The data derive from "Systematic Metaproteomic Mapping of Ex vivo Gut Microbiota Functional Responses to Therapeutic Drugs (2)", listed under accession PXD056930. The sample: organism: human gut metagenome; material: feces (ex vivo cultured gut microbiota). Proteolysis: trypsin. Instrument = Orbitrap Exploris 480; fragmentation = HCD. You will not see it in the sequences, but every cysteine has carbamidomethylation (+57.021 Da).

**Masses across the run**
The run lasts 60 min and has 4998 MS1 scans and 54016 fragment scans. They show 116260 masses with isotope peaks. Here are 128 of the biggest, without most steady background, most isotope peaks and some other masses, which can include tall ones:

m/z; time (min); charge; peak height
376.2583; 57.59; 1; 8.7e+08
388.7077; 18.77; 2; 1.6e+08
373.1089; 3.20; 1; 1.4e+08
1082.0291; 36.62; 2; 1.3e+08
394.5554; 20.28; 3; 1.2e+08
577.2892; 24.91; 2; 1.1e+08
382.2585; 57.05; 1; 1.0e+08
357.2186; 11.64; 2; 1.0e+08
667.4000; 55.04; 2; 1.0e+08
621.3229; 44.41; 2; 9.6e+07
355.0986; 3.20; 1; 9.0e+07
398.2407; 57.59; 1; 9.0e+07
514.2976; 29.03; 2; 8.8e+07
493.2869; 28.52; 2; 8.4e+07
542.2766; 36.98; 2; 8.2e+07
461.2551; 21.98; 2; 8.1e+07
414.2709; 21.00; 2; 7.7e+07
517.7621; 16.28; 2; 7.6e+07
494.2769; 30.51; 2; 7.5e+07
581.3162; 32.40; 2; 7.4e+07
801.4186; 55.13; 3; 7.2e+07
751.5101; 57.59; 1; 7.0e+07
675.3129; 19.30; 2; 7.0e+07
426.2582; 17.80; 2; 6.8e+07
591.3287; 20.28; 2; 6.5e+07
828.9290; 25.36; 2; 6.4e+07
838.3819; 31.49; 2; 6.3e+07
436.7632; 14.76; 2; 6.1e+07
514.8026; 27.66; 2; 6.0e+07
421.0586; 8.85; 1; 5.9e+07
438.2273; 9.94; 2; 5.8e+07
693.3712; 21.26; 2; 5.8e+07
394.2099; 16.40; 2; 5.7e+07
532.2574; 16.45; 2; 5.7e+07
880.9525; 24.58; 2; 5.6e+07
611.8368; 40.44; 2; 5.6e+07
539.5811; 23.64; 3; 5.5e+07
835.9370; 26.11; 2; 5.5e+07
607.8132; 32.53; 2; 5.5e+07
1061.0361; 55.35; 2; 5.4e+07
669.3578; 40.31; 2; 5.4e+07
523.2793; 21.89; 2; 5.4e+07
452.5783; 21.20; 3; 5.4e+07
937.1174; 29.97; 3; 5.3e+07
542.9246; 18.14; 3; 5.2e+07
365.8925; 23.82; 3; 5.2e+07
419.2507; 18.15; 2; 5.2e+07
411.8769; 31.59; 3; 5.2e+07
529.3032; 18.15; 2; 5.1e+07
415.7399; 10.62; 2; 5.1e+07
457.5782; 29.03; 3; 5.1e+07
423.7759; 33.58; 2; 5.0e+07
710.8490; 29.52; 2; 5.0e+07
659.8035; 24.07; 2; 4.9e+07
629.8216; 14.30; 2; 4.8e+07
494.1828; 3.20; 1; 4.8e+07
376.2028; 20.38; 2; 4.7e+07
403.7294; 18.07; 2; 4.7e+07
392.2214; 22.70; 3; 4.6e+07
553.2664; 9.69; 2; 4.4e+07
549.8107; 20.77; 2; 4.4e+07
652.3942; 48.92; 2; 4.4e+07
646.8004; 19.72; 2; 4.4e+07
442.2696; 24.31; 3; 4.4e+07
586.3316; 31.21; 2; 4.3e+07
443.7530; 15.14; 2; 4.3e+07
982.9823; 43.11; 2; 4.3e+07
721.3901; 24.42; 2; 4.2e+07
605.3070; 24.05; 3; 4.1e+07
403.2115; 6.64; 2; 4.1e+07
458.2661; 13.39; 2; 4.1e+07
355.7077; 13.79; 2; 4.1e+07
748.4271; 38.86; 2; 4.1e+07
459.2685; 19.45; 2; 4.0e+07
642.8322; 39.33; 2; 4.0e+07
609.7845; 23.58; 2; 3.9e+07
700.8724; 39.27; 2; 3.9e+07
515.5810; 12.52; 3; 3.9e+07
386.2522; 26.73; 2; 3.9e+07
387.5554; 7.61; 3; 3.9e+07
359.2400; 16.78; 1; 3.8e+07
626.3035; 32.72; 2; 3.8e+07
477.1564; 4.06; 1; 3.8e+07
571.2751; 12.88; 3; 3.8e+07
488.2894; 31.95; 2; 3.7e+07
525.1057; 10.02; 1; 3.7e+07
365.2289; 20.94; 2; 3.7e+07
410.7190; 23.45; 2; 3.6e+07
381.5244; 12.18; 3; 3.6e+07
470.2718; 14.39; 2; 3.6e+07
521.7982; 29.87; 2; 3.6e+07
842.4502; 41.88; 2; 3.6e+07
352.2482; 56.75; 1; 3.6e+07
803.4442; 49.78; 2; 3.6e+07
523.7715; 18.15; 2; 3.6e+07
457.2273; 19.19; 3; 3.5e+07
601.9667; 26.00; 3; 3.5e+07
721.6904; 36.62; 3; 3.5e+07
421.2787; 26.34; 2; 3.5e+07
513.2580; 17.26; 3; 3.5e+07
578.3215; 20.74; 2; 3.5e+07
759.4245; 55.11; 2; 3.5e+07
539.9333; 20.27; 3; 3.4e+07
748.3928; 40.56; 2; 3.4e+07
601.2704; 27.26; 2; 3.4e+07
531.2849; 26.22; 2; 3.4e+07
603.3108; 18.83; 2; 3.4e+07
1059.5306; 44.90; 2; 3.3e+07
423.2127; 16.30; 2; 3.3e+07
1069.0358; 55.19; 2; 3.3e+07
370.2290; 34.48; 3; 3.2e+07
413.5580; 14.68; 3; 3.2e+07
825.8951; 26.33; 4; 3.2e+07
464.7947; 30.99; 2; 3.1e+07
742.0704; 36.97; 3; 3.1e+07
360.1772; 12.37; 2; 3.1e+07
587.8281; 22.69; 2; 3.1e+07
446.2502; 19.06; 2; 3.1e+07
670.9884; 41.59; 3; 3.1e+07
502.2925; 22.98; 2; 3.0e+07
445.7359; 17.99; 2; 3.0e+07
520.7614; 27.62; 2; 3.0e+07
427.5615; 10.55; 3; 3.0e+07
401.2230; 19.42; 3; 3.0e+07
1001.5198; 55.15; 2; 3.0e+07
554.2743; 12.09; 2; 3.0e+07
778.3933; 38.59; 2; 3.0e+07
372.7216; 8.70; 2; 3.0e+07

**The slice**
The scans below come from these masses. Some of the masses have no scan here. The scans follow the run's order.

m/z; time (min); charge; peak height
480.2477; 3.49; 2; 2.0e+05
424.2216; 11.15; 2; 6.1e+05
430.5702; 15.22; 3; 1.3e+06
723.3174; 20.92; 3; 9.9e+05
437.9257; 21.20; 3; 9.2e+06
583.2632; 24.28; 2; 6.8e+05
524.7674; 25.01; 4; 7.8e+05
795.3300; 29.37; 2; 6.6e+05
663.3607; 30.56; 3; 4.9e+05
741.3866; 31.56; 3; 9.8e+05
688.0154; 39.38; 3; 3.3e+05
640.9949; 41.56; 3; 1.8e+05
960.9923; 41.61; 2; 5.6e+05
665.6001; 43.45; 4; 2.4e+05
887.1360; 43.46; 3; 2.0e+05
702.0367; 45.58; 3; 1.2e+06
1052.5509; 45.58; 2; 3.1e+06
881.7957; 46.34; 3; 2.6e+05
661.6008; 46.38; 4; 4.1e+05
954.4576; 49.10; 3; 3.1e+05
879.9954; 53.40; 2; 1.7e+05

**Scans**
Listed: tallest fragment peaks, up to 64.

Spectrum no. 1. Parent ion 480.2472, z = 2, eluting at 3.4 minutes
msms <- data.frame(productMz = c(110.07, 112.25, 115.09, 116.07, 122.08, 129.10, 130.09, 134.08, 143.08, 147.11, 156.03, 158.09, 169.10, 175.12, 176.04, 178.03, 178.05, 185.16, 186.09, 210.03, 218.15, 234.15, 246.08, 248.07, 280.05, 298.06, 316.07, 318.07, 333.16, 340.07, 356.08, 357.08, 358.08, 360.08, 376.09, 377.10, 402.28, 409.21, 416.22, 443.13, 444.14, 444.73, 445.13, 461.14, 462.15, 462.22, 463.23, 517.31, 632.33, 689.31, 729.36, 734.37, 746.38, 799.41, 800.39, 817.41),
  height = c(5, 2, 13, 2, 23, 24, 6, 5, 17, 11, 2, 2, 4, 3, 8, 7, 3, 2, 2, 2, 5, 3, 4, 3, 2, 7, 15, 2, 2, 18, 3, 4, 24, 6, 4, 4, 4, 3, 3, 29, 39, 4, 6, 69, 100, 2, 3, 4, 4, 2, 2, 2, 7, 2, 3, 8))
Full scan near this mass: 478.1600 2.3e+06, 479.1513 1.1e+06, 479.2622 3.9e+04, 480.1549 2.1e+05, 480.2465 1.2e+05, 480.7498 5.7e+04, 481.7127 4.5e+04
Fragment ions:
y1 147.11
y3 402.28
y5 632.33
y6 746.38
y7 817.41
y7++ 409.21
y8++ 444.73
b2 143.08
y1-H2O 129.10
y1-NH3 130.09
y7-H2O 799.41
y7-NH3 800.39
a2 115.09
Putative IDs: {"AAANDDRVK": 0.99}

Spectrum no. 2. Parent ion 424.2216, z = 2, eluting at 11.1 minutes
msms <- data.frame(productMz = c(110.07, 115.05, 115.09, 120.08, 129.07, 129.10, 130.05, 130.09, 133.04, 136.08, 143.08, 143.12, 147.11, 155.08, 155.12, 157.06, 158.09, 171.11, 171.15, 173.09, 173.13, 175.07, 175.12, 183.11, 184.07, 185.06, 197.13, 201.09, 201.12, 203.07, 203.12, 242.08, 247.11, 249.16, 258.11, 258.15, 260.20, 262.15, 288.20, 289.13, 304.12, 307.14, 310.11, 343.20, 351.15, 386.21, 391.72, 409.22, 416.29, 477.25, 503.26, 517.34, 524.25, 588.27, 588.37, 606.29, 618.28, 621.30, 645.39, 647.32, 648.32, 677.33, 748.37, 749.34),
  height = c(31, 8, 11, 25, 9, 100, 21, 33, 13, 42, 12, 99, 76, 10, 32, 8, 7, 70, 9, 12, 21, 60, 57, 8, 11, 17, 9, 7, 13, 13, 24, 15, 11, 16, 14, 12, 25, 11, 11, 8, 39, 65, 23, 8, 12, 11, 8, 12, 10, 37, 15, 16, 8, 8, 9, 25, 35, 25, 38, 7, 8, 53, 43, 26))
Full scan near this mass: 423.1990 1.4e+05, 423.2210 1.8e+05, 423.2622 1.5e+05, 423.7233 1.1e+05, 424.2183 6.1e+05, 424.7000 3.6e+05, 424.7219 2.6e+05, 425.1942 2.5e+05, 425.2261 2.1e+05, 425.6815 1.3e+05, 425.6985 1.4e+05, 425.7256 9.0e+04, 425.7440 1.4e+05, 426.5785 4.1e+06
Fragment ions:
y1 147.11
y2 307.14
y4 477.25
y5 606.29
y6 677.33
y7 748.37
b2 171.11
y1-H2O 129.10
y1-NH3 130.09
y2-H2O 289.13
y5-H2O 588.27
a2 143.12
AEG internal 258.11
immonium C(cam) 133.04
Putative IDs: {"VAAEGLCK": 0.99}

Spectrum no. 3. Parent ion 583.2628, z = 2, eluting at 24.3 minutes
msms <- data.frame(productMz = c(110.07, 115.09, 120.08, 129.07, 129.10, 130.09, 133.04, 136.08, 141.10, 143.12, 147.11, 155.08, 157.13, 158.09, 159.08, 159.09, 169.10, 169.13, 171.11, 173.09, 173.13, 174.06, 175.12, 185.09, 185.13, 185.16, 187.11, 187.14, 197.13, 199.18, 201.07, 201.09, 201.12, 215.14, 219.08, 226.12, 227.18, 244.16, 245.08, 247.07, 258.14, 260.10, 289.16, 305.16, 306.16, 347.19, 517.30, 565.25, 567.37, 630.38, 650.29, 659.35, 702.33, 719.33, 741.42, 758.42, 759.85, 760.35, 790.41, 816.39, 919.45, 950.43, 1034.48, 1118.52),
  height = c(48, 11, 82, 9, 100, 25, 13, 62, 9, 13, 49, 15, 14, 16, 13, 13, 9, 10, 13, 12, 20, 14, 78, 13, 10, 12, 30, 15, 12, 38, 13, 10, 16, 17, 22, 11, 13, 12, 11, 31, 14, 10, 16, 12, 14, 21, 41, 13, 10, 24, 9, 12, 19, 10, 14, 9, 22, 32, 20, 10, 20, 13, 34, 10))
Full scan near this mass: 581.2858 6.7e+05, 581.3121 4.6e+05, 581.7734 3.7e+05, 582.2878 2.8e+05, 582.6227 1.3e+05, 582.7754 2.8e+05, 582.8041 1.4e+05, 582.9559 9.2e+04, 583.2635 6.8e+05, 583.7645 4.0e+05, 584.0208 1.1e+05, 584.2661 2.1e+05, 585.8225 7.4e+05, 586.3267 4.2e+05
Fragment ions:
y1 147.11
y3 347.19
y5 517.30
y6 630.38
y7 790.41
y8 919.45
y9 1034.48
b2 247.07
y1-H2O 129.10
y1-NH3 130.09
y2-H2O 258.14
a2 219.08
immonium C(cam) 133.04
Putative IDs: {"MDECLGLAEK": 0.99}

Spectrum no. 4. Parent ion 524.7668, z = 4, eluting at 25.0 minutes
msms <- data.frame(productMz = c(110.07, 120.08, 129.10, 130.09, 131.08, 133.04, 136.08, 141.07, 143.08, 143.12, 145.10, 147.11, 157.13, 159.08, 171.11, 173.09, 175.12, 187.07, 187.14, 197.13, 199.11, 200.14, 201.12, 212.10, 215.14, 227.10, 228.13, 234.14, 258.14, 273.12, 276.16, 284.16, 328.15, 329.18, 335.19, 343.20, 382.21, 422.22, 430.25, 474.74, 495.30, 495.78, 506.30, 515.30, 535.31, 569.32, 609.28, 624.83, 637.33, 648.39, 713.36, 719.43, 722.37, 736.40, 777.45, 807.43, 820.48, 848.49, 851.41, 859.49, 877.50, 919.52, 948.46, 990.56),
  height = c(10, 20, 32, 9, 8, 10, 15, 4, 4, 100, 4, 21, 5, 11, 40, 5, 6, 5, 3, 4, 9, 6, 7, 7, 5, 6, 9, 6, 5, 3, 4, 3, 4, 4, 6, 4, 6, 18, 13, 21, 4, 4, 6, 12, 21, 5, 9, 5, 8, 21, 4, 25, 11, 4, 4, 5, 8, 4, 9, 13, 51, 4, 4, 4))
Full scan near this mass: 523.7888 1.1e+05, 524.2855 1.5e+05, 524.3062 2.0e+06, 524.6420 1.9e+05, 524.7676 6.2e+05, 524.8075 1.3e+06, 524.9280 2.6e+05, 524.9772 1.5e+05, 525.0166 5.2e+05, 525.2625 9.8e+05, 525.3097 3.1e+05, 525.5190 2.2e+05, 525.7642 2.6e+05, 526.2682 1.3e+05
Fragment ions:
y1 147.11
y7 777.45
y8 848.49
y9 919.52
y10 990.56
y10++ 495.78
y11++ 569.32
y13++ 713.36
b2 159.08
b3 273.12
y1-H2O 129.10
y1-NH3 130.09
y12-NH3++ 624.83
b2-H2O 141.07
a2 131.08
immonium F 120.08
immonium C(cam) 133.04
Putative IDs: {"ASNIGEVCQFAAAGKETSKK": 0.90}
Apparently also in the isolation window: GLGTAIISTSK (2+, m/z 524.31): b2 171.11, b3 228.13, y2 234.14, b4 329.18, y3 335.19, y4 422.22, y5 535.31, y6 648.39, y7 719.43, y8 820.48, y9 877.50

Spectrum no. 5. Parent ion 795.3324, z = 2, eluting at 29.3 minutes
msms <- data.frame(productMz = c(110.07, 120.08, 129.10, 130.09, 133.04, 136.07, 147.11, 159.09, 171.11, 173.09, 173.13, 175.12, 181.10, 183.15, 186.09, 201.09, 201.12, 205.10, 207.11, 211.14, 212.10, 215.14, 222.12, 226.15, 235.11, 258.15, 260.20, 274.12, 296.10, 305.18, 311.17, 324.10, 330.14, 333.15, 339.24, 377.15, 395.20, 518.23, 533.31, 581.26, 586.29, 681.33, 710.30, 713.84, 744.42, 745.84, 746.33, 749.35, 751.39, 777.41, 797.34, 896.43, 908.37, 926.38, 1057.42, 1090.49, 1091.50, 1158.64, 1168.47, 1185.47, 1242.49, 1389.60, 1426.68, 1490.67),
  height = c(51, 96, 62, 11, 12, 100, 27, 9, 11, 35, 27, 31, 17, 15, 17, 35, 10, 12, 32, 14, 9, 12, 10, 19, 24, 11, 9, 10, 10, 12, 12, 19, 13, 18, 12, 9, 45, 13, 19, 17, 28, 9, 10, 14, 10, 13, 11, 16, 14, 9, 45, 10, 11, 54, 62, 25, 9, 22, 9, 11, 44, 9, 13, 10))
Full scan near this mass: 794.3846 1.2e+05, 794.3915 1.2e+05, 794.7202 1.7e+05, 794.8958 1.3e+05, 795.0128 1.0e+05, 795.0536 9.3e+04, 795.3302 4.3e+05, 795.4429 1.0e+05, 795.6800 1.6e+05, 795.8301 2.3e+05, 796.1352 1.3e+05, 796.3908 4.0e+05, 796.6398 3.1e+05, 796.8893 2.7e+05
Fragment ions:
y1 175.12
y3 395.20
y5 581.26
y6 710.30
y7 797.34
y8 926.38
y9 1057.42
y10 1185.47
y11 1242.49
b2 201.09
y8-H2O 908.37
b3-H2O 330.14
a2 173.09
GQ internal 186.09
FG internal 205.10
FGQ internal 333.15
immonium F 120.08
immonium Y 136.07
Putative IDs: {"EAFGQMESEADGYR": 0.99}

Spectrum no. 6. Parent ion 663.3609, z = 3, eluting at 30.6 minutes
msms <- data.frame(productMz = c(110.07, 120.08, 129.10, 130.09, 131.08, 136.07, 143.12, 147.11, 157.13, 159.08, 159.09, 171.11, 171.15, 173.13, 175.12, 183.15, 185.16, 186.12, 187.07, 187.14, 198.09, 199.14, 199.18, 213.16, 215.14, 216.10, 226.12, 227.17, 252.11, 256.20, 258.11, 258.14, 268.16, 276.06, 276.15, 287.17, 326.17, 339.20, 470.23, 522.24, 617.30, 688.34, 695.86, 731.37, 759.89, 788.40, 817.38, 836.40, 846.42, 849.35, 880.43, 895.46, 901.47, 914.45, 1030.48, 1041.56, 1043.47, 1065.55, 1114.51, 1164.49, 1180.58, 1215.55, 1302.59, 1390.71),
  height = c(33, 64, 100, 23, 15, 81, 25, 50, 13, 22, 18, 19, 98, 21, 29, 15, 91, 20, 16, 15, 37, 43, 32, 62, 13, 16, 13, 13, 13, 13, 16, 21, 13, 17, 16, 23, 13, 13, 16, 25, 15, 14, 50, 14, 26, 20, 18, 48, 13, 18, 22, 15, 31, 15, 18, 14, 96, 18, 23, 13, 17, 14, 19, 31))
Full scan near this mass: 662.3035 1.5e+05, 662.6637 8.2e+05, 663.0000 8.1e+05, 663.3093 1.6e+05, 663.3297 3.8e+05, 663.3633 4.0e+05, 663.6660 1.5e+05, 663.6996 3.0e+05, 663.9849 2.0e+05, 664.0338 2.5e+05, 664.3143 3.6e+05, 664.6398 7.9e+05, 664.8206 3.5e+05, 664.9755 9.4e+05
Fragment ions:
y1 147.11
y2 276.15
y8 880.43
y10 1065.55
y11 1180.58
y13 1390.71
y13++ 695.86
y14++ 731.37
y15++ 759.89
y18++ 895.46
b2 199.14
y1-H2O 129.10
y1-NH3 130.09
y2-H2O 258.14
b3-H2O 268.16
b4-H2O 339.20
a2 171.15
GAP internal 226.12
PID internal 326.17
immonium Y 136.07
Putative IDs: {"VVSAIGAPIDGKGEIAYAEK": 0.90}

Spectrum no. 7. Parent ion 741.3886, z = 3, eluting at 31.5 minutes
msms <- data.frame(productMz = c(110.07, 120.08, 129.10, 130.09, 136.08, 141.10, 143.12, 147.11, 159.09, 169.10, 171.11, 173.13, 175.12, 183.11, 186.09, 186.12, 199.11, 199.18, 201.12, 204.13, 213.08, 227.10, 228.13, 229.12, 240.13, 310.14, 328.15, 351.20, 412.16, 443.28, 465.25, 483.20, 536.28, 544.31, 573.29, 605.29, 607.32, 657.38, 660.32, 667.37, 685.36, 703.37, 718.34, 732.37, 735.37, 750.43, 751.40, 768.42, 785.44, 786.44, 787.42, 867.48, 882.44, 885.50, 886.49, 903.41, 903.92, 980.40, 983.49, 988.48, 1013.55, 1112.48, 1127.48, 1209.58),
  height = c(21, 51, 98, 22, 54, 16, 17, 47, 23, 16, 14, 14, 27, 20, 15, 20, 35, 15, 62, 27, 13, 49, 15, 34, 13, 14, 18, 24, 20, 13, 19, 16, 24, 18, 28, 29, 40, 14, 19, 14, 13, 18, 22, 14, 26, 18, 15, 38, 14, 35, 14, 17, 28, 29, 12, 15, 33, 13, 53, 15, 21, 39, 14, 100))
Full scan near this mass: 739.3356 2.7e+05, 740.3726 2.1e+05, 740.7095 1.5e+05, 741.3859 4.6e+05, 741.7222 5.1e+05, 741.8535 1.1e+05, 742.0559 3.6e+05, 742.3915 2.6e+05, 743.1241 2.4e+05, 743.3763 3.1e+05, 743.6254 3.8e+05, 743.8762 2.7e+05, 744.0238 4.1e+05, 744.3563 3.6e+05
Fragment ions:
y1 147.11
y2 204.13
y3 351.20
y4 465.25
y5 536.28
y6 607.32
y7 735.37
y8 882.44
y9 983.49
y11 1209.58
y11++ 605.29
b2 229.12
b7 786.44
b8 885.50
b9 1013.55
y1-H2O 129.10
y1-NH3 130.09
y2-H2O 186.12
y7-NH3 718.34
y12-H2O++ 660.32
b7-H2O 768.42
a2 201.12
AN internal 186.09
PE-CO internal 199.11
PE internal 227.10
VQ internal 228.13
PET-H2O internal 310.14
PET internal 328.15
immonium F 120.08
Putative IDs: {"EVIKTNTVQPETFQAANFGK": 0.99}

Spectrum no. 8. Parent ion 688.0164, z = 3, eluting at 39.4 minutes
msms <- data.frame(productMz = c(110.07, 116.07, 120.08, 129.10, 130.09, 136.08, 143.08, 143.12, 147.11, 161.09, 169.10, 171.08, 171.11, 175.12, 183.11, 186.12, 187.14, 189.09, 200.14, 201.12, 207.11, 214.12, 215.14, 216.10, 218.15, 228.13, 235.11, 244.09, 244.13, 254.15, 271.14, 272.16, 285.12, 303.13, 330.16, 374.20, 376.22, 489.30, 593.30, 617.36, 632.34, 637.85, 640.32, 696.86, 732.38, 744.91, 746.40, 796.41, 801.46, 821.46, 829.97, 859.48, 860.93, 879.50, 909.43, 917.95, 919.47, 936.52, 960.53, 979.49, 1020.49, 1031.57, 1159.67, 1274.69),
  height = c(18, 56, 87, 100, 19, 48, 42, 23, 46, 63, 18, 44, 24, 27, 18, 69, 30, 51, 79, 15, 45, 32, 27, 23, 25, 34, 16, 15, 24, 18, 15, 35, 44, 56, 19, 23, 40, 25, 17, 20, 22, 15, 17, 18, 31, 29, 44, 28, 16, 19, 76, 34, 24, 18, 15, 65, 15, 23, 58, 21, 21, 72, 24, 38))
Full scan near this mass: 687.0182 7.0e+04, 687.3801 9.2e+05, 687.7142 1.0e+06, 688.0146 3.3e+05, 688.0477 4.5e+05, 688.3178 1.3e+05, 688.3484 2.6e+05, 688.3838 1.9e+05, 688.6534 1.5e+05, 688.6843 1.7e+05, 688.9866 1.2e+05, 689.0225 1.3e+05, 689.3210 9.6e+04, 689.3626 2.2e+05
Fragment ions:
y1 175.12
y11++ 640.32
y12++ 696.86
y13++ 732.38
y14++ 796.41
y15++ 860.93
y16++ 917.95
b2 228.13
y16-NH3++ 909.43
a2 200.14
immonium Y 136.08
Putative IDs: {"NLNEQALQAYLASEDARR": 0.90}

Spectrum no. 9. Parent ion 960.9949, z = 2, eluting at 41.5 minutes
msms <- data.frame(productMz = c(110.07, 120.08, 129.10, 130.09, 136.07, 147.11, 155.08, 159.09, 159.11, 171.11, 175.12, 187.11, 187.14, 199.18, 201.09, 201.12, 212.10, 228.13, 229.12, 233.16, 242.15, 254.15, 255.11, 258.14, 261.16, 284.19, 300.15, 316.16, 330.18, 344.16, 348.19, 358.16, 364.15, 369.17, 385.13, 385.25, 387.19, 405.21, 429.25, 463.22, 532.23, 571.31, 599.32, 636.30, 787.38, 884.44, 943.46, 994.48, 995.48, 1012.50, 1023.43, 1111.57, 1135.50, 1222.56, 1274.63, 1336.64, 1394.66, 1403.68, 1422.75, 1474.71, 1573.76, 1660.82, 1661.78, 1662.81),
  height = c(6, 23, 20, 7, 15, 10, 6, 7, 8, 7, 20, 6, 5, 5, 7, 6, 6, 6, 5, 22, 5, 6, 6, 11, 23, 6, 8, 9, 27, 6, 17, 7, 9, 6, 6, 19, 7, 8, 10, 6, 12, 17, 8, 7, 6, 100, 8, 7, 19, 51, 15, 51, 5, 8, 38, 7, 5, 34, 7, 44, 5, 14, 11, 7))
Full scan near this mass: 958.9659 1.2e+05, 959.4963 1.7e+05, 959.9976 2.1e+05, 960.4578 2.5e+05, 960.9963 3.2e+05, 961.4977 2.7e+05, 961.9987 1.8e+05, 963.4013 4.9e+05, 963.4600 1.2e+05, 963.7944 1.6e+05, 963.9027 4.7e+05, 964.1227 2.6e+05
Fragment ions:
y1 175.12
y3 385.25
y5 571.31
y7 787.38
y8 884.44
y9 1012.50
y10 1111.57
y11 1274.63
y12 1403.68
y13 1474.71
y14 1573.76
y15 1660.82
b2 261.16
b3 348.19
y9-H2O 994.48
y9-NH3 995.48
b3-H2O 330.18
b4-H2O 429.25
a2 233.16
SV-CO internal 159.11
VA internal 171.11
SV internal 187.11
AE internal 201.09
VQ internal 228.13
SVA internal 258.14
VAE internal 300.15
AEY internal 364.15
FSVA internal 405.21
VAEY internal 463.22
immonium F 120.08
immonium Y 136.07
Putative IDs: {"IFSVAEYVQPSEGEPIR": 0.90}

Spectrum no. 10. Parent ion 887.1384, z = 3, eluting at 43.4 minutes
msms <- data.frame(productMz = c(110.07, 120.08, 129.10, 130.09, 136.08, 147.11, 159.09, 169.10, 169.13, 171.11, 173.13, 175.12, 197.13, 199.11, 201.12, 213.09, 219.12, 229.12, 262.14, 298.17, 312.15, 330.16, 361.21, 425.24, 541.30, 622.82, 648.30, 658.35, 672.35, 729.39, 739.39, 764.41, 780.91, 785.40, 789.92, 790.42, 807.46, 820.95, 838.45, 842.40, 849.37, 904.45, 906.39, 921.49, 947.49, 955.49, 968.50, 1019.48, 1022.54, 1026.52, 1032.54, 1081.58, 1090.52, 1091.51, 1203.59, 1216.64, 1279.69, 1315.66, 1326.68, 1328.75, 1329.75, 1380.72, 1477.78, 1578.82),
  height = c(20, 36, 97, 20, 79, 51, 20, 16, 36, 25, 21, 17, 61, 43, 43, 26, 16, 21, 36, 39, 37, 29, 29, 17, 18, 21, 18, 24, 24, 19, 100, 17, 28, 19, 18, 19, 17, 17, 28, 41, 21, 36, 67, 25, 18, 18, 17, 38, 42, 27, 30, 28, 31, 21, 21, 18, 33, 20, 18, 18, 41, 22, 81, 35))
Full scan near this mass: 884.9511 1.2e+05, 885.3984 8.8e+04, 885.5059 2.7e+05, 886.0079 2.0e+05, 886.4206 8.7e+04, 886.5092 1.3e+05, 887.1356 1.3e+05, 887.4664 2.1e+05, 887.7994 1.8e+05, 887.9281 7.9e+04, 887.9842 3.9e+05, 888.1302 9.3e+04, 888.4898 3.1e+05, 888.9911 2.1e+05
Fragment ions:
y1 147.11
y6 648.30
y9 849.37
y10 906.39
y11 1019.48
y12 1090.52
y13 1203.59
b9 904.45
b10 1032.54
b12++ 622.82
b13++ 672.35
b16++ 820.95
y1-H2O 129.10
y1-NH3 130.09
y2-NH3 201.12
y10-CH4SO 842.40
y12-CH4SO 1026.52
b2-NH3 169.10
b3-H2O++ 120.08
b13-NH3 1326.68
PDV internal 312.15
PDVI internal 425.24
Putative IDs: {"KGADLANSFKPDVIIALGGGSPM(ox)DAAK": 0.90}

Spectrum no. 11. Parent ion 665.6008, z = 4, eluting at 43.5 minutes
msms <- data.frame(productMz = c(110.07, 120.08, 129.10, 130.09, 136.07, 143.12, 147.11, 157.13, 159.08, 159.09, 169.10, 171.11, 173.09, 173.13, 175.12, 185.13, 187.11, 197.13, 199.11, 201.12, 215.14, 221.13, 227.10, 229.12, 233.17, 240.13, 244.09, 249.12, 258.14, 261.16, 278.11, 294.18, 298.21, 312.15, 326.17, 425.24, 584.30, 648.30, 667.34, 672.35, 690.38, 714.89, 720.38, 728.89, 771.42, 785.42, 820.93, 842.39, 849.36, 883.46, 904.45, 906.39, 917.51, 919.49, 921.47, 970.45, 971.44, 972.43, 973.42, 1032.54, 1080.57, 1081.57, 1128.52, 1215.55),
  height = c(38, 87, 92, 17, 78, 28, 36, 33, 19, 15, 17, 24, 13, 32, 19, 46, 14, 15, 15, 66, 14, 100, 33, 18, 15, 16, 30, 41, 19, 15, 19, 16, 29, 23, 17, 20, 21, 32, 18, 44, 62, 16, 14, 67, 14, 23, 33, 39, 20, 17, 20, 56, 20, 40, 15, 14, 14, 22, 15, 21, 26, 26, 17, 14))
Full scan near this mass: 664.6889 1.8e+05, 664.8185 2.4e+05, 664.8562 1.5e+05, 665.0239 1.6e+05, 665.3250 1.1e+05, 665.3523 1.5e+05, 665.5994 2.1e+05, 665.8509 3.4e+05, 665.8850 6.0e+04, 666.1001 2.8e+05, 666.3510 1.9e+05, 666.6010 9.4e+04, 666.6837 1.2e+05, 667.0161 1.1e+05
Same neutral mass as scan 10, at another charge and at about the same time. The peaks in common include scan 10's b9, b10, b13++, y1, y6, y9 and y10.
Fragment ions:
y1 147.11
y6 648.30
y9 849.36
y10 906.39
b9 904.45
b10 1032.54
b13++ 672.35
b14++ 728.89
b15++ 785.42
b16++ 820.93
y1-H2O 129.10
y1-NH3 130.09
y2-NH3 201.12
y6-CH4SO 584.30
y10-CH4SO 842.39
b2-NH3 169.10
b3-NH3 240.13
b3-H2O++ 120.08
b14-NH3++ 720.38
GAD internal 244.09
IIA internal 298.21
PDV internal 312.15
PDVI internal 425.24
Putative IDs: {"KGADLANSFKPDVIIALGGGSPM(ox)DAAK": 0.90}

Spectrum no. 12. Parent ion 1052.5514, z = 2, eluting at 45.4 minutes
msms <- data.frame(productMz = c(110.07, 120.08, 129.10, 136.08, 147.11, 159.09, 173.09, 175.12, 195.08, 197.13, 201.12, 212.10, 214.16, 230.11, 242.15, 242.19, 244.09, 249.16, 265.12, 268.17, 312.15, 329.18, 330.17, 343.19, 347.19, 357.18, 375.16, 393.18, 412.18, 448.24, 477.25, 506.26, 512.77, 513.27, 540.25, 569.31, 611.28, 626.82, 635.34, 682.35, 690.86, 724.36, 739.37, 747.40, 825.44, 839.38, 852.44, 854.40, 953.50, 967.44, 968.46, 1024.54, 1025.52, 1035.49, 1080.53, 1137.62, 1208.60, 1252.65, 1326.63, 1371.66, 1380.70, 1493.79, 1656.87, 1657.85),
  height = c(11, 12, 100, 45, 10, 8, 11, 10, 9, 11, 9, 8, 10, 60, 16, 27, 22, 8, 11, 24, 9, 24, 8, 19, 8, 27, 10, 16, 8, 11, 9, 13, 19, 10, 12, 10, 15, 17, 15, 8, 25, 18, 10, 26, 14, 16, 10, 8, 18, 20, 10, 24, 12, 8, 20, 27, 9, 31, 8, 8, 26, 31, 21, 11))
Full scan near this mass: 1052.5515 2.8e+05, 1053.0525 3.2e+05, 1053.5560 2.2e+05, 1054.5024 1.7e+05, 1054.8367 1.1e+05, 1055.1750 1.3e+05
Fragment ions:
y3 347.19
y4 448.24
y7 852.44
b2 173.09
b8 825.44
b9 953.50
b9++ 477.25
b10 1024.54
b10++ 512.77
b11 1137.62
b11++ 569.31
b12 1252.65
b12++ 626.82
b13 1380.70
b13++ 690.86
b14 1493.79
b14++ 747.40
b15 1656.87
y2-H2O 201.12
y3-H2O 329.18
y3-NH3 330.17
b3-H2O 268.17
b13-NH3++ 682.35
TQ-H2O internal 212.10
QL-CO internal 214.16
TQ internal 230.11
QL internal 242.15
LK internal 242.19
DQ internal 244.09
YT internal 265.12
TQL internal 343.19
LDQ internal 357.18
YTQ-H2O internal 375.16
YTQ internal 393.18
PEGQ internal 412.18
QLYT internal 506.26
PEGQQA internal 611.28
immonium Y 136.08
Putative IDs: {"ATLKPEGQQALDQLYTQLS": 0.99}

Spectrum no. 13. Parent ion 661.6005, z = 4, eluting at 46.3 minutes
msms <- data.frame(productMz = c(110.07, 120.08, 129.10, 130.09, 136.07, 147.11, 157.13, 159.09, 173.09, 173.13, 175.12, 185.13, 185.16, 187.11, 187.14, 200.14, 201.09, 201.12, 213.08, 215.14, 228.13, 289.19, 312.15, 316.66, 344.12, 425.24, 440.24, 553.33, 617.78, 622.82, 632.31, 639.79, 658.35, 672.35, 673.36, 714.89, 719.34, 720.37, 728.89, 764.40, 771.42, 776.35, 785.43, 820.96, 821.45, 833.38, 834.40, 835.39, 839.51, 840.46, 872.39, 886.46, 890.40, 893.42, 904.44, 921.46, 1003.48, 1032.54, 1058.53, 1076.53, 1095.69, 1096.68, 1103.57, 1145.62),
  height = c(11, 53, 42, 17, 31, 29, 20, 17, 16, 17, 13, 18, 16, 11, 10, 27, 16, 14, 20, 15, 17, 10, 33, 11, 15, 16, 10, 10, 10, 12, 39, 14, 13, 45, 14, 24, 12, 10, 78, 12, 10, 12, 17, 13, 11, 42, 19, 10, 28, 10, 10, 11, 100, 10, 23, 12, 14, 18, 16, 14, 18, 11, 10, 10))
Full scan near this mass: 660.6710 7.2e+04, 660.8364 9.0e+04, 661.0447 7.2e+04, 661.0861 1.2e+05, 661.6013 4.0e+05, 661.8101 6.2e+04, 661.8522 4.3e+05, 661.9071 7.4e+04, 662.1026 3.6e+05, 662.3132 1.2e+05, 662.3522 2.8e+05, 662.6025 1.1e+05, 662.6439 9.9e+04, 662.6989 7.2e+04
Compared with scan 11, this peptide measures about 16.00 Da lighter. The peaks in common include that scan's b9, b10, b13++, b14++, b15++ and y1. Moved by the same mass: that scan's y6 to 632.31, y9 to 833.38, y10 to 890.40.
Fragment ions:
y1 147.11
y3 289.19
y6 632.31
y6++ 316.66
y7 719.34
y8 776.35
y9 833.38
y10 890.40
y11 1003.48
y22+++ 720.37
b9 904.44
b10 1032.54
b12++ 622.82
b13++ 672.35
b14++ 728.89
b15++ 785.43
b16++ 820.96
y1-H2O 129.10
y1-NH3 130.09
y2-H2O 200.14
y2-NH3 201.12
y10-H2O 872.39
b3-H2O++ 120.08
LA-CO internal 157.13
LA internal 185.13
PD internal 213.08
LGG internal 228.13
PDV internal 312.15
PMD internal 344.12
PDVI internal 425.24
KPDV internal 440.24
Putative IDs: {"KGADLANSFKPDVIIALGGGSPMDAAK": 0.99}

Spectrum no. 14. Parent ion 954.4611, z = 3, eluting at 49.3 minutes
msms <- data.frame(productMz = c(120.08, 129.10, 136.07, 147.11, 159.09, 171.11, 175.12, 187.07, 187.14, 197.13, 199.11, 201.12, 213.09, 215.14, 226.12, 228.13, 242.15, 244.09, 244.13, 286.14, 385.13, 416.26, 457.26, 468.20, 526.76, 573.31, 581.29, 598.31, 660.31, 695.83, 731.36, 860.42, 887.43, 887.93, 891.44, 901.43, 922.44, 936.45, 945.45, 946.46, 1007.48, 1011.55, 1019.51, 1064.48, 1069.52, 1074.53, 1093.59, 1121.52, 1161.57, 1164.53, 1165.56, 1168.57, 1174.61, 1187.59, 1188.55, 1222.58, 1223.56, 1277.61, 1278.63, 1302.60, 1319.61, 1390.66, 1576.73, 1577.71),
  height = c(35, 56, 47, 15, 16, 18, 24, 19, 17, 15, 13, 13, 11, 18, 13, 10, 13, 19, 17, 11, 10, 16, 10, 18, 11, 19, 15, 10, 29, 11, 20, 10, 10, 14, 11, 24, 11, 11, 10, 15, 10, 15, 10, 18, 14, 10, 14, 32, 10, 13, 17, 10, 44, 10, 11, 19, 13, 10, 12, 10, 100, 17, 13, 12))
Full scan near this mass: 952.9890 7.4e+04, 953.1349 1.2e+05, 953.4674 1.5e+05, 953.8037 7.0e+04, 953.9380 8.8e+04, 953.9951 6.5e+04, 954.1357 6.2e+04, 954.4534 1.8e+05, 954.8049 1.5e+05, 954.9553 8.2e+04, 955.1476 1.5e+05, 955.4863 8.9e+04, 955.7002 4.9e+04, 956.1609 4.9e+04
Fragment ions:
y1 175.12
y4 416.26
y7 731.36
y8 860.42
y9 1007.48
y10 1064.48
y11 1121.52
y12 1222.58
y13 1319.61
y13++ 660.31
y14 1390.66
y14++ 695.83
y16 1576.73
y18++ 887.93
b2 242.15
b6 598.31
y13-NH3 1302.60
y19-H2O++ 922.44
b5-NH3 468.20
b6-NH3 581.29
b11-H2O 1069.52
LG internal 171.11
GE internal 187.07
PT internal 199.11
LGG internal 228.13
GGE internal 244.09
VGE internal 286.14
immonium F 120.08
Putative IDs: {"QLGGELIGMTSVVGEAPTGGFEAEDAAVR": 0.90}

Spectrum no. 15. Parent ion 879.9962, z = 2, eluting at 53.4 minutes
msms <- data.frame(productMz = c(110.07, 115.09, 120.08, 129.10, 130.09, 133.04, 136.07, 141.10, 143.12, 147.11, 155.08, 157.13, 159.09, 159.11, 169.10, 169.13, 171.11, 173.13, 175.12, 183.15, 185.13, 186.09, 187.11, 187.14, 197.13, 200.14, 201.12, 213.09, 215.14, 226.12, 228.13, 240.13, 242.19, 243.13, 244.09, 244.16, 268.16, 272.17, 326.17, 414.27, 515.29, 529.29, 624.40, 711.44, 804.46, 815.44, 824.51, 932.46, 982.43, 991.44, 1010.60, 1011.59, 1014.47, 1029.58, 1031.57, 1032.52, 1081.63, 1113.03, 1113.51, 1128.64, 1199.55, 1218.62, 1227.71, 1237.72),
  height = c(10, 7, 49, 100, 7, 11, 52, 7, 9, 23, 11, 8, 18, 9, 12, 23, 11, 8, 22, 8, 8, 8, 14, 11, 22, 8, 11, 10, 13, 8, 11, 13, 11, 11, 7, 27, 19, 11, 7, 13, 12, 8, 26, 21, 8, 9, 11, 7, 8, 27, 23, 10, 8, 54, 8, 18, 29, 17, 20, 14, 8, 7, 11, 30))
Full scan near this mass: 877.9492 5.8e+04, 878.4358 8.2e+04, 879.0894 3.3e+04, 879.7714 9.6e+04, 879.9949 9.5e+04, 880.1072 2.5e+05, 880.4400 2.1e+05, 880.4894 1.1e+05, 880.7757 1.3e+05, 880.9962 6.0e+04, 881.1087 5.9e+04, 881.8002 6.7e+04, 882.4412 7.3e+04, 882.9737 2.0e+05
Fragment ions:
y1 147.11
y4 414.27
y6 624.40
y7 711.44
y8 824.51
y9 1010.60
y10 1081.63
y12 1237.72
y1-H2O 129.10
y1-NH3 130.09
y2-H2O 242.19
GIG internal 228.13
PLG internal 268.16
immonium Y 136.07
immonium W 159.09
Putative IDs: {"YSTGIGVAWISPLGPLK": 0.99}

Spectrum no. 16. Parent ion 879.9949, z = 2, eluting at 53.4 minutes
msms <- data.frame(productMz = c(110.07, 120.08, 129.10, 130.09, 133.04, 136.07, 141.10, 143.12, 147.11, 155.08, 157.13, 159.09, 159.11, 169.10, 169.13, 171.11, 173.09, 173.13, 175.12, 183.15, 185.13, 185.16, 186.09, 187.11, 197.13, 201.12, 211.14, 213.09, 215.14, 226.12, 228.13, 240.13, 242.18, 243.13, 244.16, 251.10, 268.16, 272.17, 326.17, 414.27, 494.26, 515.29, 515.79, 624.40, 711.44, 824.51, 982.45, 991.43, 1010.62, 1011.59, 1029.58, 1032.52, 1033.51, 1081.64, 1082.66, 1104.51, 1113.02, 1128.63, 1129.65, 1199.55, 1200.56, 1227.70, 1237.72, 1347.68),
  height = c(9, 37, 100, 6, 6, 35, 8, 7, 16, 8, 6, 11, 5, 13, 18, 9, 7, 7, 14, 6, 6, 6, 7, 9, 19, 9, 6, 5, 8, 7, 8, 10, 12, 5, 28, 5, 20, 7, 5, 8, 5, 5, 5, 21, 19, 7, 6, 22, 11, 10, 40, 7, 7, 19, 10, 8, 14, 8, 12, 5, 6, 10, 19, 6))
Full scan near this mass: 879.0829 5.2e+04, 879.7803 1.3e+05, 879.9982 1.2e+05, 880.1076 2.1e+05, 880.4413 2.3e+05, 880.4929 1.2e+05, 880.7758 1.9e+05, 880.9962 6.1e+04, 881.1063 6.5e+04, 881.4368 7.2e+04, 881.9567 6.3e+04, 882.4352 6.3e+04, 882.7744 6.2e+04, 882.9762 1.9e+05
The same precursor as scan 15 and at about the same time. Recurring here: scan 15's y1, y4, y6, y7, y8, y10 and y12.
Fragment ions:
y1 147.11
y4 414.27
y6 624.40
y7 711.44
y8 824.51
y10 1081.64
y12 1237.72
b2 251.10
y1-H2O 129.10
y1-NH3 130.09
y2-H2O 242.18
GIG internal 228.13
PLG internal 268.16
immonium Y 136.07
immonium W 159.09
Putative IDs: {"YSTGIGVAWISPLGPLK": 0.99}

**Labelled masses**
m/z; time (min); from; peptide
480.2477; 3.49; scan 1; AAANDDRVK
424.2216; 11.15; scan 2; VAAEGLCK
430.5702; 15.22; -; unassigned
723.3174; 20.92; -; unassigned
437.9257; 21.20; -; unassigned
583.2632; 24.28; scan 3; MDECLGLAEK
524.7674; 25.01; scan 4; ASNIGEVCQFAAAGKETSKK
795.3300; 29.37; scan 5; EAFGQMESEADGYR
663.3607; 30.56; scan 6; VVSAIGAPIDGKGEIAYAEK
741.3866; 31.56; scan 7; EVIKTNTVQPETFQAANFGK
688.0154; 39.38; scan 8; NLNEQALQAYLASEDARR
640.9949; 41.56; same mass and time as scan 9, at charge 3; IFSVAEYVQPSEGEPIR
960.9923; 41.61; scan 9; IFSVAEYVQPSEGEPIR
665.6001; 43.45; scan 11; KGADLANSFKPDVIIALGGGSPM(ox)DAAK
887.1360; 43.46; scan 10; KGADLANSFKPDVIIALGGGSPM(ox)DAAK
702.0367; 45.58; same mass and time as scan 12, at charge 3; ATLKPEGQQALDQLYTQLS
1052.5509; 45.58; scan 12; ATLKPEGQQALDQLYTQLS
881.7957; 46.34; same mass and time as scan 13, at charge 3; KGADLANSFKPDVIIALGGGSPMDAAK
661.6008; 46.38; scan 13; KGADLANSFKPDVIIALGGGSPMDAAK
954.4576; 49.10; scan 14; QLGGELIGMTSVVGEAPTGGFEAEDAAVR
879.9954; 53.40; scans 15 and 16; YSTGIGVAWISPLGPLK